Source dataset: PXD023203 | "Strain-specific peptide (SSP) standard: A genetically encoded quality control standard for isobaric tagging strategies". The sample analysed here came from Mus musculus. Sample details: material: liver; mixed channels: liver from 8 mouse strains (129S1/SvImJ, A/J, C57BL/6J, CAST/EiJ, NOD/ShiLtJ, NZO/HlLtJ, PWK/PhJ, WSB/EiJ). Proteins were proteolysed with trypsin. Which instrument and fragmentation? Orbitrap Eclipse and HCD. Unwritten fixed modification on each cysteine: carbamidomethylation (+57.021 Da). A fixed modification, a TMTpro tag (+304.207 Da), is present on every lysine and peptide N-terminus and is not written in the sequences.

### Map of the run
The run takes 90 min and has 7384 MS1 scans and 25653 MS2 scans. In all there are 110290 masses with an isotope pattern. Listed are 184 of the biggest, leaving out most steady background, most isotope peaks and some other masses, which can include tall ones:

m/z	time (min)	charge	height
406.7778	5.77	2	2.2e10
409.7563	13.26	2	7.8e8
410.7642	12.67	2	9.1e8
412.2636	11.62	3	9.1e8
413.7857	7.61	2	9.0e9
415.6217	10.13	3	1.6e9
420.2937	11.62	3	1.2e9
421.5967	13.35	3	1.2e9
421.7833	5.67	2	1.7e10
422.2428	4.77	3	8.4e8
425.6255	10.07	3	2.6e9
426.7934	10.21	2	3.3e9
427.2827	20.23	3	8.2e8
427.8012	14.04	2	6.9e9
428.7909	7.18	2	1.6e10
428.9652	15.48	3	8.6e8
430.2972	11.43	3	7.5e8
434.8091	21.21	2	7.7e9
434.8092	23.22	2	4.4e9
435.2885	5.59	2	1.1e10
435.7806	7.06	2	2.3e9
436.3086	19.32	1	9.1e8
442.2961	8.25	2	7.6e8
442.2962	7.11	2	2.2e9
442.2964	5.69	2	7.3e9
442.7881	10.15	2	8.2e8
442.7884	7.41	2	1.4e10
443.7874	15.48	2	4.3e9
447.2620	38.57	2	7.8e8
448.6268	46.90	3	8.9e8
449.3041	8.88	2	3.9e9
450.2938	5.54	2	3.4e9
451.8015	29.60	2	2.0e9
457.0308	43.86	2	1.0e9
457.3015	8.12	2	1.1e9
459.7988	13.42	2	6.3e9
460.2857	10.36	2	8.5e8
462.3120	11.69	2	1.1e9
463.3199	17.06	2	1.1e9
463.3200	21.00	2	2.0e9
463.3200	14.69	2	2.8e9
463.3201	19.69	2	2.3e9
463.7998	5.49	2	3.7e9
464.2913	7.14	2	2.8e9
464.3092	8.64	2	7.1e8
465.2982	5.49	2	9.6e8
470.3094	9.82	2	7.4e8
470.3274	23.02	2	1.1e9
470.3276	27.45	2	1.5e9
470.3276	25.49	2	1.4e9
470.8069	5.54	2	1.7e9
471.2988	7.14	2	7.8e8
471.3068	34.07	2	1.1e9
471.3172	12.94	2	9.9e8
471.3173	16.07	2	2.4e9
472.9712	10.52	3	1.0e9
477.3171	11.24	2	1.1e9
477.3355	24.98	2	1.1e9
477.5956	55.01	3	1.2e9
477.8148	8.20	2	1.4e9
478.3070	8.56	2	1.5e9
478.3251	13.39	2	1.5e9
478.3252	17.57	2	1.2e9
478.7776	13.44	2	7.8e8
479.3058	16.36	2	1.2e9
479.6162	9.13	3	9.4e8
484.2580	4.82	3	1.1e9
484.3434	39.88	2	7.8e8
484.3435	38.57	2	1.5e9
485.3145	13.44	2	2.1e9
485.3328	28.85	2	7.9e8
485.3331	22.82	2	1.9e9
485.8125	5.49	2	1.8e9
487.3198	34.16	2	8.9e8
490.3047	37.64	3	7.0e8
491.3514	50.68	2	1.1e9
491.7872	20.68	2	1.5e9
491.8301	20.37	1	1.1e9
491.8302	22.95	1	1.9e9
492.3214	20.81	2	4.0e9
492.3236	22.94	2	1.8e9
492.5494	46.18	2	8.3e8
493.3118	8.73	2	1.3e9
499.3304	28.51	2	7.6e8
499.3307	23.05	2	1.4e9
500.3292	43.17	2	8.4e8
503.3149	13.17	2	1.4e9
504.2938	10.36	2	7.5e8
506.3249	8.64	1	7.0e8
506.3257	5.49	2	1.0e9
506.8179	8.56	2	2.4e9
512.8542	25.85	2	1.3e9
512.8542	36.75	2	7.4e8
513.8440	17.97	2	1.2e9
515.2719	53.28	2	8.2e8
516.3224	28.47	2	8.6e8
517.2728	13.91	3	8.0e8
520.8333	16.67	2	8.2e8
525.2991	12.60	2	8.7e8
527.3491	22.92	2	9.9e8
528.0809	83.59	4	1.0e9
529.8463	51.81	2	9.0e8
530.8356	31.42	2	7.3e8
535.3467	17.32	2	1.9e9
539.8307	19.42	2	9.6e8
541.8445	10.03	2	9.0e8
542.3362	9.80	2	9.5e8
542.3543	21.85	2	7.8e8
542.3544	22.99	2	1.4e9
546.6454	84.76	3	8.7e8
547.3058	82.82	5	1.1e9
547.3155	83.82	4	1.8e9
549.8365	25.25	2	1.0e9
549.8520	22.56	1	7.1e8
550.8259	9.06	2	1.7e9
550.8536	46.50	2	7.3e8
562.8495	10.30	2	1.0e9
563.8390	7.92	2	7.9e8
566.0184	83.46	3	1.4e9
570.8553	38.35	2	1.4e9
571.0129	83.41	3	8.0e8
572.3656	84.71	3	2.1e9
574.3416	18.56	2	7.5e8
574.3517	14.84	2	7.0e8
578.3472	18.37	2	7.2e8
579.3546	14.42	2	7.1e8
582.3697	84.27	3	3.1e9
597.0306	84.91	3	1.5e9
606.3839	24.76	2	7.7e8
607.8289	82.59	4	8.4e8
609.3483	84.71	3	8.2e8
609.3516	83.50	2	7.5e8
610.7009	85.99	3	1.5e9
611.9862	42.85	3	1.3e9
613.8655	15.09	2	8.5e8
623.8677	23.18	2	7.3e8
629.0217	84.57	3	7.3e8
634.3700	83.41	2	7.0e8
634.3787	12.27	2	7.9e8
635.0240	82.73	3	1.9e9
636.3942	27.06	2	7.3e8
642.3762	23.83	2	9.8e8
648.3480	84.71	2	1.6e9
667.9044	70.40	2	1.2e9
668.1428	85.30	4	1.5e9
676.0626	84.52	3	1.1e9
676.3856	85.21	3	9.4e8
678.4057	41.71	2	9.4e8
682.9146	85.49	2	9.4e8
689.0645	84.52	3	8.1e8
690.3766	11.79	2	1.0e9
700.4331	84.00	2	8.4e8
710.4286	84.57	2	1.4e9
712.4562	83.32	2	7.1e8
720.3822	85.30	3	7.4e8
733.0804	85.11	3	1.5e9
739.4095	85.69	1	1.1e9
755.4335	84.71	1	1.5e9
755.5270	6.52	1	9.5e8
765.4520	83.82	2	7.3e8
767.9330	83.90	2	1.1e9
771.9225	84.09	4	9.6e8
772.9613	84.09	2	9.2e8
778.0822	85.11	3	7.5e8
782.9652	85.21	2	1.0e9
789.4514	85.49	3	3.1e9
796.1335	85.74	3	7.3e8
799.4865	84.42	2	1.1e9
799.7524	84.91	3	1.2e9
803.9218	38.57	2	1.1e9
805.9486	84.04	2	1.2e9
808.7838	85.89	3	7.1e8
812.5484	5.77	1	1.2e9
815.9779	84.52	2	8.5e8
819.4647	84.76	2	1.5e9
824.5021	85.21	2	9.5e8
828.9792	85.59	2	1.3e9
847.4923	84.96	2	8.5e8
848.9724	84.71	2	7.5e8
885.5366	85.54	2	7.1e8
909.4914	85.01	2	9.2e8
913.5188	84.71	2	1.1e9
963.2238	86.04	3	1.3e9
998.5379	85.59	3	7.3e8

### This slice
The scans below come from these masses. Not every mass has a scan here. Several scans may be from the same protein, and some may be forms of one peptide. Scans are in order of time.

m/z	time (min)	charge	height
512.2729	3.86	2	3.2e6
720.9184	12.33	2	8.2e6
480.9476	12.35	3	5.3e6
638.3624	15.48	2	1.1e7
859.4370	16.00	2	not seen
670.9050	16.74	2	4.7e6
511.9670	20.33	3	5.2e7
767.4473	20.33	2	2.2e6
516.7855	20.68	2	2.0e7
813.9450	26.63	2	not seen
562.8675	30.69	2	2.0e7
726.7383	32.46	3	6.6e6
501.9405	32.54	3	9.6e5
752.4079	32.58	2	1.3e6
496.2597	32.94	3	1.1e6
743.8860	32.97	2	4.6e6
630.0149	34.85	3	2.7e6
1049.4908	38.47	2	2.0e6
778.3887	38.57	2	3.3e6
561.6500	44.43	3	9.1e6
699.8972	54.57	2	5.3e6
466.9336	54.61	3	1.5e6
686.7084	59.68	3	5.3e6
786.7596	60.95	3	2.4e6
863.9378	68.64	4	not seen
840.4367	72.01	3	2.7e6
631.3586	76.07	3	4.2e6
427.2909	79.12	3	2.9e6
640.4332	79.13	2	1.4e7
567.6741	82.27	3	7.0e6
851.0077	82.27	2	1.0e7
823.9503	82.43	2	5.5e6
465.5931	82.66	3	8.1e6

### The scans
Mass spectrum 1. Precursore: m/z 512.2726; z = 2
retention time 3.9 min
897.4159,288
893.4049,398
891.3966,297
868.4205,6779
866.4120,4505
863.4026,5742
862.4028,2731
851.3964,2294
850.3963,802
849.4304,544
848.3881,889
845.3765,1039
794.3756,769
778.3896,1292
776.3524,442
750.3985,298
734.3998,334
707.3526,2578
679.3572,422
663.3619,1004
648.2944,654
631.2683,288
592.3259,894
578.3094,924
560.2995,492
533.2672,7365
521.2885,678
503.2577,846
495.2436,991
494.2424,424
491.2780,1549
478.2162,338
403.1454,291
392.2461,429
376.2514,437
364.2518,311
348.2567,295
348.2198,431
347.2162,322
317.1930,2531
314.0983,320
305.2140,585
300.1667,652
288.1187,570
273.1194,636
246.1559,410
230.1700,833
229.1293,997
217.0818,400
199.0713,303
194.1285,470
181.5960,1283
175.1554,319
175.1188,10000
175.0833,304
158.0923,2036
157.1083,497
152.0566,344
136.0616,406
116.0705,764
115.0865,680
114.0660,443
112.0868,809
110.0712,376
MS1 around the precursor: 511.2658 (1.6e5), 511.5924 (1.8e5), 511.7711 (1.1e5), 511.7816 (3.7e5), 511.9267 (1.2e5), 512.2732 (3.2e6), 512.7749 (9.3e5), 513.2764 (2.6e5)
Identified fragments: y1 (175.1188); y5 (533.2672); b4 (707.3526); y3 (317.1930); y1-NH3 (158.0923); b2 (491.2780); b5 (778.3896); y2-NH3 (229.1293); b3 (578.3094); imm. R-NH3 (112.0868); y6 (648.2944); y3-NH3 (300.1667); tag ion (305.2140); internal SEA (288.1187); b6 (849.4304); y1-H2O (157.1083); b3-H2O (560.2995); b1 (376.2514); a4 (679.3572); y2 (246.1559); internal SE (217.0818); internal SE-H2O (199.0713); a5 (750.3985); a1 (348.2567); internal DSEA (403.1454); y6-NH3 (631.2683)
Peptide: ADSEAAR
Confidence: near certain
Other candidates: none close
Protein: Starch-binding domain-containing protein 1 (Stbd1, Q8C7E7)

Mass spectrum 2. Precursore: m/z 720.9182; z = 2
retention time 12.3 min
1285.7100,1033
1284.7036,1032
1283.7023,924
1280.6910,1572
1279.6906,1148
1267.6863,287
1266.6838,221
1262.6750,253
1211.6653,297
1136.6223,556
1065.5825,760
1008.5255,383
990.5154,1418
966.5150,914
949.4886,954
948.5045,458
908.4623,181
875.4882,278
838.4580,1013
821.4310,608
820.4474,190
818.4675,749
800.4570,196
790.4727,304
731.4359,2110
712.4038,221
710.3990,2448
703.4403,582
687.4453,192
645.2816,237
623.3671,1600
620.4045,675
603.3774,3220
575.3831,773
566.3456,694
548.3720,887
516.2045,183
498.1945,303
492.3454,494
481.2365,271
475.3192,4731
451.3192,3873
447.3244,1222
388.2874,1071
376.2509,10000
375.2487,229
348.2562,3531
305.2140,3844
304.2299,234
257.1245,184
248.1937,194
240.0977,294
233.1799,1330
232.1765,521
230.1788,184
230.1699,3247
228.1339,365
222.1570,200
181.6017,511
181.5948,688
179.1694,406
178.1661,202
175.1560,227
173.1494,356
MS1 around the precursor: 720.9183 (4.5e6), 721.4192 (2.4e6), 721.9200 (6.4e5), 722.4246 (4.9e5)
Identified fragments: b1 (376.2509); b2 (475.3192); y1 (451.3192); tag ion (305.2140); a1 (348.2562); b3 (603.3774); y4 (710.3990); b4 (731.4359); y3 (623.3671); b7 (990.5154); a2 (447.3244); y5 (838.4580); y6-NH3 (949.4886); y6 (966.5150); a3 (575.3831); y7 (1065.5825); b5 (818.4675); y2 (566.3456); y5-NH3 (821.4310); a4 (703.4403); y6-H2O (948.5045); internal VQ (228.1339); a5 (790.4727); b6 (875.4882); precursor-NH3^2 (712.4038); b5-H2O (800.4570); y5-H2O (820.4474); internal QQ (257.1245)
Peptide: AVQQSGDK
Confidence: near certain
Other candidates: none close
Protein: UPF0729 protein C18orf32 homolog (Q91WE4)

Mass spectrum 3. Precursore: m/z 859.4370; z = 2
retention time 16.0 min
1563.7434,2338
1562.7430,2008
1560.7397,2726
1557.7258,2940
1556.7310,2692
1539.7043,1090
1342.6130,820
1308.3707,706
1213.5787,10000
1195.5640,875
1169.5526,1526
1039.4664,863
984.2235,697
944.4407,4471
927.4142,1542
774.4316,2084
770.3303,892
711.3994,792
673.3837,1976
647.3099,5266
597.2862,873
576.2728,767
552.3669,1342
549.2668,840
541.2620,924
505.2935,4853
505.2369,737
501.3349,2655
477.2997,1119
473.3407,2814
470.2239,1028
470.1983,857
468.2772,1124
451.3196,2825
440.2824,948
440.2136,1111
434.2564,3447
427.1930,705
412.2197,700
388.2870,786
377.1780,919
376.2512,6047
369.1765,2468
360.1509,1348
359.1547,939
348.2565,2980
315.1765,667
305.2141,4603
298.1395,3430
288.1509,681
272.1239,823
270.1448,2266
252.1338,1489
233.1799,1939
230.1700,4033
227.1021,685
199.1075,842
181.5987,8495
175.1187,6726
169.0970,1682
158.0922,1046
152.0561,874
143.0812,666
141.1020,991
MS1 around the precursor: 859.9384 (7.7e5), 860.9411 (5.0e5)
Identified fragments: y12 (1213.5787); y1 (175.1187); b1 (376.2512); y6 (647.3099); b2 (505.2935); tag ion (305.2141); y9 (944.4407); internal EPA (298.1395); a1 (348.2565); internal PAEA (369.1765); internal PAT (270.1448); b5 (774.4316); b4 (673.3837); internal PA (169.0970); y9-NH3 (927.4142); internal PAT-H2O (252.1338); y3-NH3 (360.1509); a2 (477.2997); internal PAEAA (440.2136); y1-NH3 (158.0922); internal PA-CO (141.1020); y3 (377.1780); y12-H2O (1195.5640); internal TP (199.1075); internal AEA (272.1239); y13 (1342.6130); y5 (576.2728); y4 (505.2369); internal EP (227.1021); internal AA (143.0812)
Peptide: AEPATPAEAAQSDR
Confidence: near certain
Other candidates: none close
Protein: Myb-binding protein 1A (Mybbp1a, Q7TPV4)

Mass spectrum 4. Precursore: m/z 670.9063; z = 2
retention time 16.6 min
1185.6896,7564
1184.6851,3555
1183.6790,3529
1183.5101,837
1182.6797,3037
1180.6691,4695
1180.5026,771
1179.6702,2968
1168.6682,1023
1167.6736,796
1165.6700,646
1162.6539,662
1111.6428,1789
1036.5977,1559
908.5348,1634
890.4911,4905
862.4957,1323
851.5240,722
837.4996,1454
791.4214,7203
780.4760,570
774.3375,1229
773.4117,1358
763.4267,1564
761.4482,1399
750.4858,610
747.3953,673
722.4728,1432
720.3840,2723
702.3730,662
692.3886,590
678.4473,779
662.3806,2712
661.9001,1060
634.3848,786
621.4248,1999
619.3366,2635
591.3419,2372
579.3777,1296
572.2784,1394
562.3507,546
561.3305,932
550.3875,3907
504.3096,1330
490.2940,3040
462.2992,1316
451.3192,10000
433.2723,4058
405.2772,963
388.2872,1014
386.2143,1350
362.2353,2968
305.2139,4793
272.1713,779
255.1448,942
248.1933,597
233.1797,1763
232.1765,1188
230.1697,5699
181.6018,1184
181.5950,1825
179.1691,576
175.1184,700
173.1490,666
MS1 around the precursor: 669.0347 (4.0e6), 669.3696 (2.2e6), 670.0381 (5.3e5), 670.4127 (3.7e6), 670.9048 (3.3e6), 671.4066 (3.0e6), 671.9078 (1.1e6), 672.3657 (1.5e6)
Identified fragments: y1 (451.3192); b5 (791.4214); b6 (890.4911); tag ion (305.2139); y2 (550.3875); b2 (490.2940); b1 (362.2353); b4 (720.3840); b3 (619.3366); a3 (591.3419); y3 (621.4248); a5 (763.4267); y4 (722.4728); b5-H2O (773.4117); a6 (862.4957); a2 (462.2992); precursor-H2O^2 (661.9001); b4-H2O (702.3730); a4 (692.3886)
Peptide: GQETAVK
Confidence: near certain
Other candidates: none close
Protein: Starch-binding domain-containing protein 1 (Stbd1, Q8C7E7)

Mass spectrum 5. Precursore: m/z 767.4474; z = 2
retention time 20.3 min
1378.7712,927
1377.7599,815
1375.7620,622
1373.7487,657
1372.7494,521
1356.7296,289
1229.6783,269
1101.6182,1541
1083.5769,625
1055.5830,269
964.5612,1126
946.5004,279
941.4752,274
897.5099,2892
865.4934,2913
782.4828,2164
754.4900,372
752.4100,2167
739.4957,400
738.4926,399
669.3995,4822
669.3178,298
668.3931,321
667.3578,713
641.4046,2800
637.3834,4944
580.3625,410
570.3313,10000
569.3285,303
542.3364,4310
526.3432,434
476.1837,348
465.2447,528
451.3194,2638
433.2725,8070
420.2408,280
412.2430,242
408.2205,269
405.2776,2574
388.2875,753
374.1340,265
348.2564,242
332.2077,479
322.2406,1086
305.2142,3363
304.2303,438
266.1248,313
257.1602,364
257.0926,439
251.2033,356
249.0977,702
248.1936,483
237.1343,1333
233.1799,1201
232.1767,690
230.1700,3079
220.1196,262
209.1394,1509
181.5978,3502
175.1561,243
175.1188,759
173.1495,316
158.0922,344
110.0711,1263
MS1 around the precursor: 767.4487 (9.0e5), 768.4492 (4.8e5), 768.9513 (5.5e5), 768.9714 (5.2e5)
Identified fragments: b2 (570.3313); b1 (433.2725); y3 (637.3834); b3 (669.3995); a2 (542.3364); tag ion (305.2142); y5 (865.4934); b5 (897.5099); a3 (641.4046); y1 (451.3194); a1 (405.2776); y4 (752.4100); b4 (782.4828); y7 (1101.6182); internal HV-CO (209.1394); internal HV (237.1343); imm. H (110.0711); y6 (964.5612); b7 (1083.5769); internal HVID (465.2447); y2 (580.3625); a4 (754.4900); a7 (1055.5830)
Peptide: QHVIDGEK
Confidence: near certain
Other candidates: none close
Protein: Proliferation-associated protein 2G4 (Pa2g4, P50580)

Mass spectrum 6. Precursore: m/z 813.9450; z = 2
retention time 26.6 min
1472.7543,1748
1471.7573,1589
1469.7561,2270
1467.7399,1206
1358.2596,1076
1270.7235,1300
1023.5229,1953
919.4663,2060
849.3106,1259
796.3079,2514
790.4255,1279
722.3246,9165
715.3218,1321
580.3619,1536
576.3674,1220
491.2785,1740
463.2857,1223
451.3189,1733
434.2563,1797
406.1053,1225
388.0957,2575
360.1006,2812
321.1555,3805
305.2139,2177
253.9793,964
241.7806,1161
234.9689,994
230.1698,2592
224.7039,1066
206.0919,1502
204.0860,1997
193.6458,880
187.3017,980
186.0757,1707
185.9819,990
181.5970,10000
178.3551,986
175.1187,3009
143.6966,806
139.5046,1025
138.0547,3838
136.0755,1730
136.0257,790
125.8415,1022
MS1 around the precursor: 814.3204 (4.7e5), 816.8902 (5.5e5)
Identified fragments: tag ion (305.2139); b6 (919.4663); y6 (1023.5229); b1 (434.2563); b2 (491.2785); y1 (451.3189); y2 (580.3619); b5 (790.4255); a2 (463.2857); a3 (576.3674)
Peptide: EGLGEEQEK
Confidence: near certain
Other candidates: none close
Protein: Sterol O-acyltransferase 2 (Soat2, O88908)

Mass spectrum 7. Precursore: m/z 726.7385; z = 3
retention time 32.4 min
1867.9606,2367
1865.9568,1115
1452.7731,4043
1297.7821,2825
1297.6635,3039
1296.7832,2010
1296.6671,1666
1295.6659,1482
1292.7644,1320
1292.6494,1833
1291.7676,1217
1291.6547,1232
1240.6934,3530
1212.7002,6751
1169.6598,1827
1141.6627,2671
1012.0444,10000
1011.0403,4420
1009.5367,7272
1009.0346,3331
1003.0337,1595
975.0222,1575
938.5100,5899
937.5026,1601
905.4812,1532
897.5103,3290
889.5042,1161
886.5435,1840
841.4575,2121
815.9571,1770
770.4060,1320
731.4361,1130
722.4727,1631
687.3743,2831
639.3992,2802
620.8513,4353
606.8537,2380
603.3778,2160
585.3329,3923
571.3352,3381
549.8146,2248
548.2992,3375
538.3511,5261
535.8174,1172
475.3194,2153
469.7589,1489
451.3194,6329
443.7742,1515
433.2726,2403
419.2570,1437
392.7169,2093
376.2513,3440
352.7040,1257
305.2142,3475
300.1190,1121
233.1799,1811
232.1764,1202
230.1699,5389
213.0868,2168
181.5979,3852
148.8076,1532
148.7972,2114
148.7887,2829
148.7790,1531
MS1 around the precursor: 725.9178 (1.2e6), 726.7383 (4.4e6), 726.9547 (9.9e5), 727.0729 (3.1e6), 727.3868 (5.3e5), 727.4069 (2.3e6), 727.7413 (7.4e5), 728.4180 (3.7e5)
Identified fragments: a9 (1212.7002); y1 (451.3194); y6 (938.5100); y2 (538.3511); b9^2 (620.8513); b11 (1452.7731); b8^2 (585.3329); b9 (1240.6934); tag ion (305.2142); b2 (548.2992); b5-NH3 (897.5103); b3-NH3 (687.3743); y3 (639.3992); a8 (1141.6627); b1 (433.2726); b7^2 (549.8146); internal PD (213.0868); y5 (841.4575); b4-NH3^2 (392.7169); b8 (1169.6598); y13^2 (815.9571); y6^2 (469.7589); b12^2 (770.4060); b3^2 (352.7040); internal PDS (300.1190)
Peptide: QDRPLPSAAPDSTSK
Confidence: near certain
Other candidates: none close
Protein: Sterol O-acyltransferase 2 (Soat2, O88908)
Probable co-eluting peptide: AVQQGTIK, 2+, precursor 726.96. Ions: b2 (475.3194); b3 (603.3778); y4 (722.4727); b4 (731.4361); b6 (889.5042)

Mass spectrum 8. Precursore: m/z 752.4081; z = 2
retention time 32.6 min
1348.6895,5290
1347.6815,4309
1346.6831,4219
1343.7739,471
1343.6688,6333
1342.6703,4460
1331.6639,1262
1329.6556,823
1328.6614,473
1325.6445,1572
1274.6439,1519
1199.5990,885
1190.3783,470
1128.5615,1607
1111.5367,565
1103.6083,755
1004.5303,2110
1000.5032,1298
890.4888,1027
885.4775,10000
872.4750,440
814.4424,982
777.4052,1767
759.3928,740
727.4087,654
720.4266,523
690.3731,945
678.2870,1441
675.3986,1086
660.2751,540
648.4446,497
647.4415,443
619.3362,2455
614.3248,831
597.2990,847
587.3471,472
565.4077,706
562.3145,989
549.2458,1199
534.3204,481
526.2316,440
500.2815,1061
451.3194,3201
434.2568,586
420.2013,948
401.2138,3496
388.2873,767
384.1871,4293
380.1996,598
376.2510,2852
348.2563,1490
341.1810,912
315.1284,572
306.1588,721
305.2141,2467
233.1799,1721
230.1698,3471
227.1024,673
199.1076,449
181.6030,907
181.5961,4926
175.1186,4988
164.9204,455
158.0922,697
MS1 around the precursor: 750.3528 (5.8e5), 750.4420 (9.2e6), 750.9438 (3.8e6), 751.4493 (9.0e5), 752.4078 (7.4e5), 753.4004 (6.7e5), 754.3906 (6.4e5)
Identified fragments: y8 (885.4775); y1 (175.1186); y3-NH3 (384.1871); y3 (401.2138); b1 (376.2510); tag ion (305.2141); b3 (619.3362); b7 (1004.5303); b5 (777.4052); y10 (1128.5615); a1 (348.2563); y9 (1000.5032); y4 (500.2815); b6 (890.4888); y7 (814.4424); b4 (690.3731); y5-NH3 (597.2990); y5 (614.3248); b8 (1103.6083); b5-H2O (759.3928); y1-NH3 (158.0922); internal PE (227.1024); y6 (727.4087); internal QDA (315.1284); y10-NH3 (1111.5367); internal PE-CO (199.1076); b6-H2O (872.4750)
Peptide: AQDASLNVPER
Confidence: near certain
Other candidates: none close
Protein: Myb-binding protein 1A (Mybbp1a, Q7TPV4)

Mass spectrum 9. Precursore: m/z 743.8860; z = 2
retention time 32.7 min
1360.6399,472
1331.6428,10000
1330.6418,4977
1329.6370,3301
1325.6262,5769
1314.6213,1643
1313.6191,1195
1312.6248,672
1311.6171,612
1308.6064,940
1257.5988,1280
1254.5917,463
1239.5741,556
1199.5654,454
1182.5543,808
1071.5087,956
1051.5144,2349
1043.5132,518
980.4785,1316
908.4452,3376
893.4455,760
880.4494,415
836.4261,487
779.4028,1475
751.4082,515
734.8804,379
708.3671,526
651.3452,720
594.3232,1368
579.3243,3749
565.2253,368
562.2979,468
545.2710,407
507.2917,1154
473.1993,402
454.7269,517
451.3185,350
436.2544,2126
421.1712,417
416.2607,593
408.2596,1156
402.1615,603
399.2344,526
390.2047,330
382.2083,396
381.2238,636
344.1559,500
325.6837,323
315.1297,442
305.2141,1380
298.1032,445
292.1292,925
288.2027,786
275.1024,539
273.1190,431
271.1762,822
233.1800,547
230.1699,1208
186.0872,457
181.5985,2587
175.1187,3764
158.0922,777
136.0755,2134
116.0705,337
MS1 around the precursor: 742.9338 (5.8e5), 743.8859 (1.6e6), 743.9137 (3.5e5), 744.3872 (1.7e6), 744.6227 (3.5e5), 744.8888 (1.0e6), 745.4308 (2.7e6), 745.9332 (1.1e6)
Identified fragments: y1 (175.1187); y4 (579.3243); b6 (908.4452); y9 (1051.5144); imm. Y (136.0755); b1 (436.2544); b5 (779.4028); tag ion (305.2141); b3 (594.3232); y8 (980.4785); a1 (408.2596); b2 (507.2917); b7 (1071.5087); internal YQ (292.1292); y2-NH3 (271.1762); y2 (288.2027); y1-NH3 (158.0922); y7 (893.4455); b4 (651.3452); internal SGQE (402.1615); y3 (416.2607); y3-NH3 (399.2344); y5 (708.3671); a7 (1043.5132); a5 (751.4082); internal ASGQ (344.1559); y6 (836.4261); y4-NH3 (562.2979); internal GQ (186.0872); b8 (1199.5654); internal GQE (315.1297); internal SGQ (273.1190); internal QEY (421.1712); a6 (880.4494); precursor-H2O^2 (734.8804)
Peptide: MASGQEYQIR
Confidence: near certain
Other candidates: none close
Protein: 7-alpha-hydroxycholest-4-en-3-one 12-alpha-hydroxylase (Cyp8b1, O88962)

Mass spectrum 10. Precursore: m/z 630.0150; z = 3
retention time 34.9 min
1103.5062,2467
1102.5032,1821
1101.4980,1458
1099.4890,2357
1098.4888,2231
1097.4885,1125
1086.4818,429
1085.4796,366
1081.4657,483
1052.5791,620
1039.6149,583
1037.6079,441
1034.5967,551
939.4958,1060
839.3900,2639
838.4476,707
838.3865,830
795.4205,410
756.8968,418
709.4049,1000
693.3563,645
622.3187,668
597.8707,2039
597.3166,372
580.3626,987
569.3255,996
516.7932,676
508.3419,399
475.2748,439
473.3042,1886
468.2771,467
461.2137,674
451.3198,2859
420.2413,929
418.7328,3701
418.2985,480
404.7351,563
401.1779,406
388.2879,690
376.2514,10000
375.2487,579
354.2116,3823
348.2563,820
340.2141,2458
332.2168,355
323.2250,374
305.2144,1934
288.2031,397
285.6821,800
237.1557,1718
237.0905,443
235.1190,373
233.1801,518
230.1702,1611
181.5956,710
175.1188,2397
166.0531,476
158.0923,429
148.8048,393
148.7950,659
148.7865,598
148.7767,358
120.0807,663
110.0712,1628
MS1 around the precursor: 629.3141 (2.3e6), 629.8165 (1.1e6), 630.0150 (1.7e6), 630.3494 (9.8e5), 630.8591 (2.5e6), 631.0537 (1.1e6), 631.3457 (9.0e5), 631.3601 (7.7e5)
Identified fragments: b1 (376.2514); b4^2 (354.2116); b5^2 (418.7328); y1 (451.3198); tag ion (305.2144); b2 (473.3042); imm. H (110.0712); y5 (939.4958); y3 (709.4049); y2 (580.3626); a1 (348.2563); y4 (838.4476); b7-H2O^2 (516.7932); internal PPHE (461.2137); y6 (1052.5791); b6^2 (475.2748); y10^2 (756.8968); internal PH (235.1190)
Peptide: APPHELTEEEK
Confidence: near certain
Other candidates: none close
Protein: Cytoplasmic dynein 1 intermediate chain 2 (Dync1i2, O88487)

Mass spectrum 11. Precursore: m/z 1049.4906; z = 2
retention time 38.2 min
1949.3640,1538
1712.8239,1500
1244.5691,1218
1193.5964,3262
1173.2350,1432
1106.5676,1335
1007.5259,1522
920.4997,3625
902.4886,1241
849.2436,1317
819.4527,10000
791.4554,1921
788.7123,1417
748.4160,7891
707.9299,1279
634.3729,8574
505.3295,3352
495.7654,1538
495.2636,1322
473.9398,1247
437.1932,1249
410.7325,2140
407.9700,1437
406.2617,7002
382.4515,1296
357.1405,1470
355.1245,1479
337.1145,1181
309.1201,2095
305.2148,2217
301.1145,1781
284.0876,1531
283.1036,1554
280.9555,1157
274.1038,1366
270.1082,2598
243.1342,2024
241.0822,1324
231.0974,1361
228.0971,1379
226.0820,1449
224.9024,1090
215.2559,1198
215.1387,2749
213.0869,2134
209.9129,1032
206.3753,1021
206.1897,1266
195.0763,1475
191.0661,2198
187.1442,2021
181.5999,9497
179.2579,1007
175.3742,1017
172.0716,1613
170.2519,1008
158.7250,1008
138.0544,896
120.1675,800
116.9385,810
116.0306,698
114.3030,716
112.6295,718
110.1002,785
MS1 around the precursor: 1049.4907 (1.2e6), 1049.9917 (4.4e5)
Identified fragments: b5 (819.4527); b3 (634.3729); b4 (748.4160); b1 (406.2617); b6 (920.4997); b2 (505.3295); b9 (1193.5964); tag ion (305.2148); y2 (191.0661); a5 (791.4554); y4-H2O (301.1145); b7 (1007.5259); internal SGE (274.1038); b6-H2O (902.4886)
Peptide: TVENATSGETLEENGAGD
Confidence: near certain
Other candidates: none close
Protein: Proliferation-associated protein 2G4 (Pa2g4, P50580)

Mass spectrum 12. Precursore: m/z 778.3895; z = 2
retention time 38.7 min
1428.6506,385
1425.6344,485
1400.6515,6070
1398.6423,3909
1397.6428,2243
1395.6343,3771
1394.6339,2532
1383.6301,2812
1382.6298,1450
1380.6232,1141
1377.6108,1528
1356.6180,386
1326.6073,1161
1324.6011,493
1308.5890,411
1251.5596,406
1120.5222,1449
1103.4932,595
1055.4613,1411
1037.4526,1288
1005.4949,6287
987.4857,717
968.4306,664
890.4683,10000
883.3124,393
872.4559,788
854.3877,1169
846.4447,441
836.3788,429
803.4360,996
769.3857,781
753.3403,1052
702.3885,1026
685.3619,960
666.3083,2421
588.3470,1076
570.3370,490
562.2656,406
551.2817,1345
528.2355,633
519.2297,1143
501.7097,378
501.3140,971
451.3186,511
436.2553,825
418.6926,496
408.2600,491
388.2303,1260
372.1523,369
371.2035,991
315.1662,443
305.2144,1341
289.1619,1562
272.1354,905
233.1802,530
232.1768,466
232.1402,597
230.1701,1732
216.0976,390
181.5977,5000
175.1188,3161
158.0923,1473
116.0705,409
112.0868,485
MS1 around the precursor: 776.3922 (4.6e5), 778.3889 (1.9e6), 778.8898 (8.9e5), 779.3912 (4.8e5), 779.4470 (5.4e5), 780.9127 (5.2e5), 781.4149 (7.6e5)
Identified fragments: y9 (890.4683); y10 (1005.4949); y1 (175.1188); b3 (666.3083); y3 (289.1619); y1-NH3 (158.0923); y11 (1120.5222); b7 (1055.4613); b2 (551.2817); tag ion (305.2144); b7-H2O (1037.4526); y4 (388.2303); b5 (854.3877); y6 (588.3470); b4 (753.3403); y7 (702.3885); y8 (803.4360); y4-NH3 (371.2035); y5 (501.3140); y7-NH3 (685.3619); y3-NH3 (272.1354); b1 (436.2553); y9-H2O (872.4559); precursor-H2O^2 (769.3857); y10-H2O (987.4857); b6 (968.4306); y2 (232.1402); y11-NH3 (1103.4932); a1 (408.2600); y6-H2O (570.3370); imm. R-NH3 (112.0868); internal NSL (315.1662); b5-H2O (836.3788); internal TN (216.0976)
Peptide: MDDSTNSLVGGR
Confidence: near certain
Other candidates: none close
Protein: Starch-binding domain-containing protein 1 (Stbd1, Q8C7E7)

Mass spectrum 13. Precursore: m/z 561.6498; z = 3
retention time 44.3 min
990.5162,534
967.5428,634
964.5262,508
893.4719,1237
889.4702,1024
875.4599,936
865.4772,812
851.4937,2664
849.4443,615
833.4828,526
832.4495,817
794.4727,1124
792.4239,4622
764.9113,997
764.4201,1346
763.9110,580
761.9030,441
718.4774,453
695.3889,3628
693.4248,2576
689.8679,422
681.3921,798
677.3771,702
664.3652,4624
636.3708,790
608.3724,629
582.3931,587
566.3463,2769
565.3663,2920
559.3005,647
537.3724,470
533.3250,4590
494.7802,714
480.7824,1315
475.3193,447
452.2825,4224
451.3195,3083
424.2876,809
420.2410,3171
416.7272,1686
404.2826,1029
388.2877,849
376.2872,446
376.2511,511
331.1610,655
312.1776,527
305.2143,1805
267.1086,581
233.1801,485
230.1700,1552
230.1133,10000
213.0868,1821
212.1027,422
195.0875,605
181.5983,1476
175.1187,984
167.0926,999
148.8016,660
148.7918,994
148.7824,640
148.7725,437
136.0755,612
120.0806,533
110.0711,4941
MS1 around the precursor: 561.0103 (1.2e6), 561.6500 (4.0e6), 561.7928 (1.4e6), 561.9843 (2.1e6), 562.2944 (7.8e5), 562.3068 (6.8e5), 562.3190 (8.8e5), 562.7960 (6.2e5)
Identified fragments: imm. H (110.0711); b1 (452.2825); y3 (695.3889); y1 (451.3195); b2 (565.3663); y2 (566.3463); b5 (851.4937); b3 (693.4248); tag ion (305.2143); y4^2 (416.7272); b4 (794.4727); y5 (889.4702); y4 (832.4495); a1 (424.2876); b6^2 (494.7802); y3-H2O (677.3771); b7^2 (559.3005); y6 (990.5162); imm. F (120.0806); b5-H2O (833.4828); a2 (537.3724)
Peptide: FLQTGHEDK
Confidence: near certain
Other candidates: none close
Protein: Starch-binding domain-containing protein 1 (Stbd1, Q8C7E7)

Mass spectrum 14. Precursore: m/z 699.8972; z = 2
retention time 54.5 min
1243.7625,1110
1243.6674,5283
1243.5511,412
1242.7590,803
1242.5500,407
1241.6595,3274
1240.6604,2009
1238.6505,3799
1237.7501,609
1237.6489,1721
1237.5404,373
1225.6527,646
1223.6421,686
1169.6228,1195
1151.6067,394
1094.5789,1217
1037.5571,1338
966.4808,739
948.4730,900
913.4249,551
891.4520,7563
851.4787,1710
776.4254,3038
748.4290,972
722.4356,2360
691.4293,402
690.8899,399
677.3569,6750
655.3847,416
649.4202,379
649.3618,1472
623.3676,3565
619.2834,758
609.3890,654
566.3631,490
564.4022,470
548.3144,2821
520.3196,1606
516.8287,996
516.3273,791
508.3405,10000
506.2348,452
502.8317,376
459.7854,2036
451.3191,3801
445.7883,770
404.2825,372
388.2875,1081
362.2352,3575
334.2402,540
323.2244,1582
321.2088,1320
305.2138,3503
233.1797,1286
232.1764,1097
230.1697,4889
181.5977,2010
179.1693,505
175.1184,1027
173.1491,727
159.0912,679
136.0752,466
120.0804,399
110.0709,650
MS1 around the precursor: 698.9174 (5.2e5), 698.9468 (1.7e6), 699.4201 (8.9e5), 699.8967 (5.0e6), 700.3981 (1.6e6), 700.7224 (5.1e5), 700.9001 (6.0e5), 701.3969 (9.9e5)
Identified fragments: y2 (508.3405); b5 (891.4520); b3 (677.3569); y1 (451.3191); b1 (362.2352); y3 (623.3676); tag ion (305.2138); b4 (776.4254); b2 (548.3144); y4 (722.4356); y5 (851.4787); a2 (520.3196); a3 (649.3618); y6 (1037.5571); a4 (748.4290); b6 (948.4730); imm. W (159.0912); a1 (334.2402); precursor-H2O^2 (690.8899)
Peptide: GWEVDGK
Confidence: near certain
Other candidates: none close
Protein: Starch-binding domain-containing protein 1 (Stbd1, Q8C7E7)

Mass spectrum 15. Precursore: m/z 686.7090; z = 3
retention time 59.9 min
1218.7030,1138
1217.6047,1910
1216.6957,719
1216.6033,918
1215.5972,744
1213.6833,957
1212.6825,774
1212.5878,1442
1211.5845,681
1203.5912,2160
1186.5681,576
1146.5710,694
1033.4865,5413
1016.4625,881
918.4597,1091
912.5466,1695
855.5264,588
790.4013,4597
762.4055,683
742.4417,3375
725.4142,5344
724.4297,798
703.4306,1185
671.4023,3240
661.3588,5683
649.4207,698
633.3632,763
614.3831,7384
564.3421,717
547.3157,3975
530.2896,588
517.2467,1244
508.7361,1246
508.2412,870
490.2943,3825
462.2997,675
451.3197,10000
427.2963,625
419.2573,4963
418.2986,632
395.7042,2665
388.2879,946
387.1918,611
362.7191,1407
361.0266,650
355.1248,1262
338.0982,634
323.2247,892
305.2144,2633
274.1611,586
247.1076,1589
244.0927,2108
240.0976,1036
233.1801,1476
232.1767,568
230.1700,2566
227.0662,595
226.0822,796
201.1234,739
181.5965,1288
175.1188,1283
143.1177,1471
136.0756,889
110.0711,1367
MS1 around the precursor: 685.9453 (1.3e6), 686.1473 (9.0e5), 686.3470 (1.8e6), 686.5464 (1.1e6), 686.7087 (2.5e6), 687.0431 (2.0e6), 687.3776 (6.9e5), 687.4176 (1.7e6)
Identified fragments: y1 (451.3197); y2 (614.3831); b4 (661.3588); b7 (1033.4865); y3-NH3 (725.4142); b1 (419.2573); b5 (790.4013); b3 (547.3157); b2 (490.2943); y3 (742.4417); tag ion (305.2144); b9 (1203.5912); internal NE (244.0927); y5 (912.5466); b6 (918.4597); imm. Y (136.0756); b7-NH3 (1016.4625); y3-H2O (724.4297); internal NE-H2O (226.0822); a4 (633.3632); b8 (1146.5710); a5 (762.4055); a2 (462.2997); y4 (855.5264); b3-NH3 (530.2896); b9-NH3 (1186.5681)
Peptide: NAGNEQDLGIQYK
Confidence: near certain
Other candidates: none close
Protein: Catenin alpha-1 (Ctnna1, P26231)

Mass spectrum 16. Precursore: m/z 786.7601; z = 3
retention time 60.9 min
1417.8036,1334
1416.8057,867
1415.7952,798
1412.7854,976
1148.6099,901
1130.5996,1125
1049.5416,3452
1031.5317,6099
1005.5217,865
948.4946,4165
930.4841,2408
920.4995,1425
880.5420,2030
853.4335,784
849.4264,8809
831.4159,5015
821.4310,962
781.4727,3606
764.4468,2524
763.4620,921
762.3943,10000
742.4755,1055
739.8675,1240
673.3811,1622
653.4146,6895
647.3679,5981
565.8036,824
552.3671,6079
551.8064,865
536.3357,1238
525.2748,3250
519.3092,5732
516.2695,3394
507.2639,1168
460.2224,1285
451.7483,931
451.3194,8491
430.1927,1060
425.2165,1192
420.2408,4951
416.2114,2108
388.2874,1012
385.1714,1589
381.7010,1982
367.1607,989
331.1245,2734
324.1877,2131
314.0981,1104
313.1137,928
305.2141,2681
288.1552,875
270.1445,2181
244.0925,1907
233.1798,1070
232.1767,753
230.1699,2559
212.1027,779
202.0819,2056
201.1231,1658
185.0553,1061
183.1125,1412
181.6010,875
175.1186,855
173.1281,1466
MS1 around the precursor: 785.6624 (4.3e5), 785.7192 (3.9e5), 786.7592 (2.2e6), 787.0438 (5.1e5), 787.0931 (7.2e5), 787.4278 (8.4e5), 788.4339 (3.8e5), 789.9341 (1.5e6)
Identified fragments: b4 (762.3943); b5 (849.4264); y1 (451.3194); y3 (653.4146); b7-H2O (1031.5317); y2 (552.3671); b3 (647.3679); b2 (519.3092); b5-H2O (831.4159); b1 (420.2408); b6 (948.4946); y4 (781.4727); b7 (1049.5416); internal QDS (331.1245); tag ion (305.2141); y4-NH3 (764.4468); b6-H2O (930.4841); internal SVT-H2O (270.1445); internal SN (202.0819); y5 (880.5420); internal QD (244.0925); internal VT (201.1231); internal VT-CO (173.1281); a6 (920.4995); internal VT-H2O (183.1125); b8-H2O (1130.5996); internal VQDS (430.1927); a5 (821.4310); internal QDS-H2O (313.1137); y4-H2O (763.4620); b8 (1148.6099); internal SVT (288.1552)
Peptide: DVQDSVTVSNEVQTTK
Confidence: near certain
Other candidates: none close
Protein: F-actin-capping protein subunit alpha-1 (Capza1, P47753)

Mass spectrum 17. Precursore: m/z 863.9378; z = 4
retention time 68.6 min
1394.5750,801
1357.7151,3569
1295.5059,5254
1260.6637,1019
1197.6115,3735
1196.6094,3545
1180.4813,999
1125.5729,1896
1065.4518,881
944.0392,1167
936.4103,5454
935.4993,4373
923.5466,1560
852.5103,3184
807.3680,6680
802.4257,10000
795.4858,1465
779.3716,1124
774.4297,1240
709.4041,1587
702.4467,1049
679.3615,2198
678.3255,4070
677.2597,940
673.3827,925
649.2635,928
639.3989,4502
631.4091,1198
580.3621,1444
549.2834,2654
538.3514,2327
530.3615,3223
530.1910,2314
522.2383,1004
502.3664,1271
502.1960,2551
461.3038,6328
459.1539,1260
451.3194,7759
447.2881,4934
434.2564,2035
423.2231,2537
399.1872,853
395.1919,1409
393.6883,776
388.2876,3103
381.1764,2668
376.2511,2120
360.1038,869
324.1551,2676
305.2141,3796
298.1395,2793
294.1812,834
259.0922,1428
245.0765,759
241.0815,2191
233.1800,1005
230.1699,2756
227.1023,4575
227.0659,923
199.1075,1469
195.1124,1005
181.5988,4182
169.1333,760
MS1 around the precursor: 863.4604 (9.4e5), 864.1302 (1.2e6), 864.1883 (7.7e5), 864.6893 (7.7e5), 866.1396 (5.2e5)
Identified fragments: y1 (451.3194); b4 (807.3680); b5 (936.4103); b8 (1295.5059); y5 (935.4993); b3 (678.3255); tag ion (305.2141); y9 (1357.7151); b2 (549.2834); internal PPVE (423.2231); y9^2 (679.3615); b1 (434.2564); y3 (709.4041); y2 (580.3621); internal TPK (631.4091); y11^2 (944.0392); a4 (779.3716); internal ATPK (702.4467); y8 (1260.6637); b7 (1180.4813); b6 (1065.4518); internal EDD (360.1038); internal PPV (294.1812); b9 (1394.5750)
Peptide: EDEEEEDDVATPKPPVEPEEEK
Confidence: near certain
Other candidates: none close
Protein: Cytoplasmic dynein 1 intermediate chain 2 (Dync1i2, O88487)

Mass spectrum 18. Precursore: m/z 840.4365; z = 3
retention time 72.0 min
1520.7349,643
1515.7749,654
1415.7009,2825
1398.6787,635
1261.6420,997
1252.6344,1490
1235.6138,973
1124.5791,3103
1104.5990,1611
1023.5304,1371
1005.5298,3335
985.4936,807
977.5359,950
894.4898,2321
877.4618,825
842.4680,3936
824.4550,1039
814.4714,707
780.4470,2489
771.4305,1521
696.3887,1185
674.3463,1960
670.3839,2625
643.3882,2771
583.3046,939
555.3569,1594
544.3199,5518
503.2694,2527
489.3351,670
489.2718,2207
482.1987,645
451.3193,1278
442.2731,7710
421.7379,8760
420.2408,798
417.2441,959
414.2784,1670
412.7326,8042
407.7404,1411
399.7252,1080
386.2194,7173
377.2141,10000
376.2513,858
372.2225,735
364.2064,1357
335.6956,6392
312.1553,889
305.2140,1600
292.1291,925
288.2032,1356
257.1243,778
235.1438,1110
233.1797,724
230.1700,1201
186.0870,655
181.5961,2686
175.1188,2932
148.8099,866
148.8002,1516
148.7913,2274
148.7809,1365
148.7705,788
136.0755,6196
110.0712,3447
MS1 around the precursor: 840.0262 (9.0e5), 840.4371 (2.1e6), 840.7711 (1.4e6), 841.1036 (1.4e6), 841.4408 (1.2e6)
Identified fragments: b4-H2O^2 (377.2141); b5^2 (421.7379); b5-H2O^2 (412.7326); b1 (442.2731); b4^2 (386.2194); b3^2 (335.6956); imm. Y (136.0755); y5 (544.3199); b5 (842.4680); imm. H (110.0712); b6 (1005.5298); y10 (1124.5791); y1 (175.1188); y12 (1415.7009); y6 (643.3882); b3 (670.3839); b6^2 (503.2694); y7 (780.4470); y8 (894.4898); a1 (414.2784); b7 (1104.5990); tag ion (305.2140); b2 (555.3569); b4 (771.4305); y11 (1252.6344); y9 (1023.5304); y2 (288.2032); b5-H2O (824.4550); y11-NH3 (1235.6138); a6 (977.5359); internal YQ (292.1291); y8-NH3 (877.4618); internal GQA (257.1243); a5 (814.4714); internal GQ (186.0870); internal TENH (482.1987); y12-NH3 (1398.6787)
Peptide: HIDTAYVYQTENHVGQAIR
Confidence: near certain
Other candidates: none close
Protein: Aldo-keto reductase family 1, member C19 (Akr1c19, G3X9Y6)
Probable co-eluting peptide: DYIPVDQEELR, 2+, precursor 840.94. Ions: y3 (417.2441); b2 (583.3046); y5 (674.3463); b3 (696.3887); y8 (985.4936); y10 (1261.6420)

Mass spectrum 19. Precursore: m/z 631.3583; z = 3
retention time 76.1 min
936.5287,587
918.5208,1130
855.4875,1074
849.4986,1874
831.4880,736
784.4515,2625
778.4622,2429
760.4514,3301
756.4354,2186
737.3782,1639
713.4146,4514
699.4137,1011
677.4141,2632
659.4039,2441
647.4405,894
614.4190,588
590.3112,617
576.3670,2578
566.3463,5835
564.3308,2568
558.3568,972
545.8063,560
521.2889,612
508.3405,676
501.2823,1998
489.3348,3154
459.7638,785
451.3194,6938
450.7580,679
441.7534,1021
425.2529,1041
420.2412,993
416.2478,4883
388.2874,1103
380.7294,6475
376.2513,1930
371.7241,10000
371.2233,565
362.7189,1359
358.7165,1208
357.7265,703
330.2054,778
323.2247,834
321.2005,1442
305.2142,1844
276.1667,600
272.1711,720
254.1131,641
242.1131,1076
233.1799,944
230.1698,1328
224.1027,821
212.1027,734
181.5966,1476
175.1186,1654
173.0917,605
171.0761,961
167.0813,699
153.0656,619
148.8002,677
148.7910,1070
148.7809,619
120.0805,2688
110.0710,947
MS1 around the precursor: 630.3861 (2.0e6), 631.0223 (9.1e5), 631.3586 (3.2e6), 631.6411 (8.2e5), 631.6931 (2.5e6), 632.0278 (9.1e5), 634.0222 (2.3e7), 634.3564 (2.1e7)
Identified fragments: y1 (451.3194); y2 (566.3463); y3 (713.4146); b5-H2O (760.4514); b2 (489.3348); imm. F (120.0805); b4 (677.4141); y4 (784.4515); b3 (576.3670); b4-H2O (659.4039); b5 (778.4622); b1 (376.2513); b6 (849.4986); tag ion (305.2142); b7-H2O (918.5208); y5 (855.4875); b3-H2O (558.3568); b6-H2O (831.4880); internal TA (173.0917); b7 (936.5287)
Peptide: ALSTTASTAAFDK
Confidence: near certain
Other candidates: none close
Protein: Selenocysteine-specific elongation factor (Eefsec, Q9JHW4)

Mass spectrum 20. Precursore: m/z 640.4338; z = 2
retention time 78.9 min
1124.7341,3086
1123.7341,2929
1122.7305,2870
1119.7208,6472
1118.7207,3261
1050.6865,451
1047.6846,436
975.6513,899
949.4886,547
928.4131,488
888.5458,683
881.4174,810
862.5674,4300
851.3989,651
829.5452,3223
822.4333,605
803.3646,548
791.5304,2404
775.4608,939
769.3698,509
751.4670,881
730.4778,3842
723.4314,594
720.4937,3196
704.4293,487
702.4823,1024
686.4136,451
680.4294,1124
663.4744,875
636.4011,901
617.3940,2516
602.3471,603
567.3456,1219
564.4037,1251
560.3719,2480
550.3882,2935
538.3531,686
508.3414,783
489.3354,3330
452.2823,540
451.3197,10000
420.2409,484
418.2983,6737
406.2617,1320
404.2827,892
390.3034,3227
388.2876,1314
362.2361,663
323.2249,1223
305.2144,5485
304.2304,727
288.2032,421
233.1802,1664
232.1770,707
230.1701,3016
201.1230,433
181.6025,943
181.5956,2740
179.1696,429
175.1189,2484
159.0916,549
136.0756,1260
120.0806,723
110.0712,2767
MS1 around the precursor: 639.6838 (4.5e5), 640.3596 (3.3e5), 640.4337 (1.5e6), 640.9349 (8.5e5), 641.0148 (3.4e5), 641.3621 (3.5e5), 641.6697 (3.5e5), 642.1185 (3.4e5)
Identified fragments: y1 (451.3197); b1 (418.2983); tag ion (305.2144); y6 (862.5674); b5 (730.4778); b2 (489.3354); a1 (390.3034); b6 (829.5452); y4 (720.4937); y2 (550.3882); b4 (617.3940); b3 (560.3719); y5 (791.5304); y4-H2O (702.4823); y3 (663.4744)
Peptide: IAAGLVK
Confidence: near certain
Other candidates: none close
Protein: Aldo-keto reductase family 1, member C19 (Akr1c19, G3X9Y6)

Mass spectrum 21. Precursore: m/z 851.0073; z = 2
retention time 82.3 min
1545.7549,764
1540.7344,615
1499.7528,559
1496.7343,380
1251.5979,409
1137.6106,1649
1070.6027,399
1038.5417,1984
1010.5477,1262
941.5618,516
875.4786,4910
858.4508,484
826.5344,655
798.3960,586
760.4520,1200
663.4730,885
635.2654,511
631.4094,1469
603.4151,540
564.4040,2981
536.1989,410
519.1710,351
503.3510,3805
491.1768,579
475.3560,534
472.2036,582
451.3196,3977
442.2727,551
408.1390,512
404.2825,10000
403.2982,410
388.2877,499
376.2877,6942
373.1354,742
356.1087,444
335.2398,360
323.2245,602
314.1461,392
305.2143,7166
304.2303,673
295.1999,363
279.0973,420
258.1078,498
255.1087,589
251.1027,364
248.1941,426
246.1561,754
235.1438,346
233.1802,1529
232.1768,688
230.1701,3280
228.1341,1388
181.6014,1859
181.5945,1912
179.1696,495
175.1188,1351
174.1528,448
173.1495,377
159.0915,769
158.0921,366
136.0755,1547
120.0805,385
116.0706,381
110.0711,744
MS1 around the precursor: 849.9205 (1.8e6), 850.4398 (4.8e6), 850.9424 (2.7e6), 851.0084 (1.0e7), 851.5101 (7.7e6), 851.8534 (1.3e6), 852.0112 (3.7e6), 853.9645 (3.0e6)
Identified fragments: b1 (404.2825); tag ion (305.2143); a1 (376.2877); b5 (875.4786); y1 (451.3196); b2 (503.3510); y2 (564.4040); b6 (1038.5417); b7 (1137.6106); imm. Y (136.0755); b3 (631.4094); internal VQ (228.1341); a6 (1010.5477); b4 (760.4520); y3 (663.4730); internal QED (373.1354); y4 (826.5344); internal VQED (472.2036); a3 (603.4151); a2 (475.3560); y5 (941.5618); internal EDY (408.1390); internal QE (258.1078); b5-NH3 (858.4508); internal DY (279.0973); internal QEDY (536.1989); y6 (1070.6027); internal DY-CO (251.1027)
Peptide: VVQEDYVLK
Confidence: near certain
Other candidates: none close
Protein: 7-alpha-hydroxycholest-4-en-3-one 12-alpha-hydroxylase (Cyp8b1, O88962)

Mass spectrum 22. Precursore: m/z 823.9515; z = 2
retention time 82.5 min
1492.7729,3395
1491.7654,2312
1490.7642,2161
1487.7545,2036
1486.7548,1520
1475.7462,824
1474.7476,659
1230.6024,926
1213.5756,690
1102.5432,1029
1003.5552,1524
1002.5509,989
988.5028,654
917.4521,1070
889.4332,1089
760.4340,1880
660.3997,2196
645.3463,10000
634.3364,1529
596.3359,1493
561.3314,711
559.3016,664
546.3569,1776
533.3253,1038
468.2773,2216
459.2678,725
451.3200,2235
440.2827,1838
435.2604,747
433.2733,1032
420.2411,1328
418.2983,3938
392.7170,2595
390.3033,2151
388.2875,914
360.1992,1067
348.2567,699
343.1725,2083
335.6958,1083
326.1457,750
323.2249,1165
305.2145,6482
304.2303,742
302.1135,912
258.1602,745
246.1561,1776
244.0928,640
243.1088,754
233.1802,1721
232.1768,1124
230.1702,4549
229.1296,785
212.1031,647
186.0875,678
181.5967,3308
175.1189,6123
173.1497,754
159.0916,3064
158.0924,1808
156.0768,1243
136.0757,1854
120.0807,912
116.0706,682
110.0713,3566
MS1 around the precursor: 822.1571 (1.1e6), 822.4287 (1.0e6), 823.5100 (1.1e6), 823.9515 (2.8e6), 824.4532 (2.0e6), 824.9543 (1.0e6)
Identified fragments: y5 (645.3463); tag ion (305.2145); y1 (175.1189); b1 (418.2983); imm. W (159.0916); b3 (660.3997); a1 (390.3033); y3-NH3 (343.1725); y1-NH3 (158.0924); y2 (246.1561); b2 (546.3569); y3 (360.1992); b7 (1002.5509); y2-NH3 (229.1296); y4 (459.2678); internal GAD (244.0928)
Peptide: LQNVGADWVNAR
Confidence: near certain
Other candidates: none close
Protein: Starch-binding domain-containing protein 1 (Stbd1, Q8C7E7)

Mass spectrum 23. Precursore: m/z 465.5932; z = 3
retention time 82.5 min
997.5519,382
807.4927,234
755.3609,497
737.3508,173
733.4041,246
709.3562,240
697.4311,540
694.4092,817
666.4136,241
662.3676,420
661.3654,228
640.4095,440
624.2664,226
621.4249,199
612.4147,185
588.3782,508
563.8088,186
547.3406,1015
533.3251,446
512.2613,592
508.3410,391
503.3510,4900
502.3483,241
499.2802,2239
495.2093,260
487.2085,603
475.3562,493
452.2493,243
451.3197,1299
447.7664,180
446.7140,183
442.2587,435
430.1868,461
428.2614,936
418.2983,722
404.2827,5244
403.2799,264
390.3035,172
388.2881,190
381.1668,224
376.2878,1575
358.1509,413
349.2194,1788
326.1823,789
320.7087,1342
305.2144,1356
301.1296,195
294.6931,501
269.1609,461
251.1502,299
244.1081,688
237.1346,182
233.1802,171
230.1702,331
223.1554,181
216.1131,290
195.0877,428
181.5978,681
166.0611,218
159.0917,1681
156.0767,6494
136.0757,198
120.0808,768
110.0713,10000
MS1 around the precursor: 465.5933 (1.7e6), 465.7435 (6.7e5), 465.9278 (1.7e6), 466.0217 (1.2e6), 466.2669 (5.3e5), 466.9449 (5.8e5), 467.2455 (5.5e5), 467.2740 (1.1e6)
Identified fragments: imm. H (110.0713); y1 (156.0767); b1 (404.2827); b2 (503.3510); b4^2 (349.2194); imm. W (159.0917); a1 (376.2878); tag ion (305.2144); b3^2 (320.7087); y3 (326.1823); internal GW (244.1081); internal GWWG (487.2085); y4 (512.2613); b4 (697.4311); y6 (755.3609); a2 (475.3562); internal GWW (430.1868); y2 (269.1609); b3 (640.4095); b5^2 (442.2587); internal HG (195.0877); y2-H2O (251.1502); internal GW-CO (216.1131); internal HGW (381.1668); b7^2 (563.8088); a3 (612.4147); y7^2 (446.7140); internal VH (237.1346)
Peptide: VVHGWWGIH
Confidence: near certain
Other candidates: none close
Protein: Starch-binding domain-containing protein 1 (Stbd1, Q8C7E7)

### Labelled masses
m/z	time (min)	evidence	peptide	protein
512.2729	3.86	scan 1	ADSEAAR	Stbd1
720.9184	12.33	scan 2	AVQQSGDK	UPF0729 protein C18orf32 homolog (Q91WE4)
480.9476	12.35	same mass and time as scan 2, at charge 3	AVQQSGDK	UPF0729 protein C18orf32 homolog (Q91WE4)
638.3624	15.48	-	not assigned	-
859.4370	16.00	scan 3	AEPATPAEAAQSDR	Mybbp1a
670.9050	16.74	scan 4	GQETAVK	Stbd1
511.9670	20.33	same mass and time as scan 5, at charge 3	QHVIDGEK	Pa2g4
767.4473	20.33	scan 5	QHVIDGEK	Pa2g4
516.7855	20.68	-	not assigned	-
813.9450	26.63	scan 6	EGLGEEQEK	Soat2
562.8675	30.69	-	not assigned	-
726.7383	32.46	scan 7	QDRPLPSAAPDSTSK	Soat2
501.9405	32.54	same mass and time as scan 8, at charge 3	AQDASLNVPER	Mybbp1a
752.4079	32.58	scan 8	AQDASLNVPER	Mybbp1a
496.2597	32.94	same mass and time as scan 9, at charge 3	MASGQEYQIR	Cyp8b1
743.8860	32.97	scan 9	MASGQEYQIR	Cyp8b1
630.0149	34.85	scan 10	APPHELTEEEK	Dync1i2
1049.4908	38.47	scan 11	TVENATSGETLEENGAGD	Pa2g4
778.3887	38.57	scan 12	MDDSTNSLVGGR	Stbd1
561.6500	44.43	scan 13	FLQTGHEDK	Stbd1
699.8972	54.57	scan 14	GWEVDGK	Stbd1
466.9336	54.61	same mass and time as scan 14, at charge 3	GWEVDGK	Stbd1
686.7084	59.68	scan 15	NAGNEQDLGIQYK	Ctnna1
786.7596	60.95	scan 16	DVQDSVTVSNEVQTTK	Capza1
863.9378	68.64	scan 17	EDEEEEDDVATPKPPVEPEEEK	Dync1i2
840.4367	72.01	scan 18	HIDTAYVYQTENHVGQAIR	Akr1c19
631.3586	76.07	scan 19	ALSTTASTAAFDK	Eefsec
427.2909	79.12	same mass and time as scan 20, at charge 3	IAAGLVK	Akr1c19
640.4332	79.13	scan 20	IAAGLVK	Akr1c19
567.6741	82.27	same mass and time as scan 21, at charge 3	VVQEDYVLK	Cyp8b1
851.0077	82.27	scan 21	VVQEDYVLK	Cyp8b1
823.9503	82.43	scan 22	LQNVGADWVNAR	Stbd1
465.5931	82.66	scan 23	VVHGWWGIH	Stbd1

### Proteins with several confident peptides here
- Scans 1, 4, 12, 13, 14, 22 and 23: 7 peptides of Starch-binding domain-containing protein 1 (Stbd1, Q8C7E7). These scans cover residues 102-113, 128-134, 150-156, 217-235 and 321-338 of its 338 residues.
- Scans 3 and 8: 2 peptides of Myb-binding protein 1A (Mybbp1a, Q7TPV4). These scans cover residues 10-23 and 431-441 of its 1344 residues.
- Scans 5 and 11: 2 peptides of Proliferation-associated protein 2G4 (Pa2g4, P50580). These scans cover residues 192-199 and 377-394 of its 394 residues.
- Scans 6 and 7: 2 peptides of Sterol O-acyltransferase 2 (Soat2, O88908). These scans cover residues 12-20 and 77-91 of its 525 residues.
- Scans 9 and 21: 2 peptides of 7-alpha-hydroxycholest-4-en-3-one 12-alpha-hydroxylase (Cyp8b1, O88962). These scans cover residues 358-376 of its 500 residues.
- Scans 10 and 17: 2 peptides of Cytoplasmic dynein 1 intermediate chain 2 (Dync1i2, O88487). These scans cover residues 144-165 and 177-187 of its 612 residues.
- Scans 18 and 20: 2 peptides of Aldo-keto reductase family 1, member C19 (Akr1c19, G3X9Y6). These scans cover residues 48-66 and 69-75 of its 323 residues.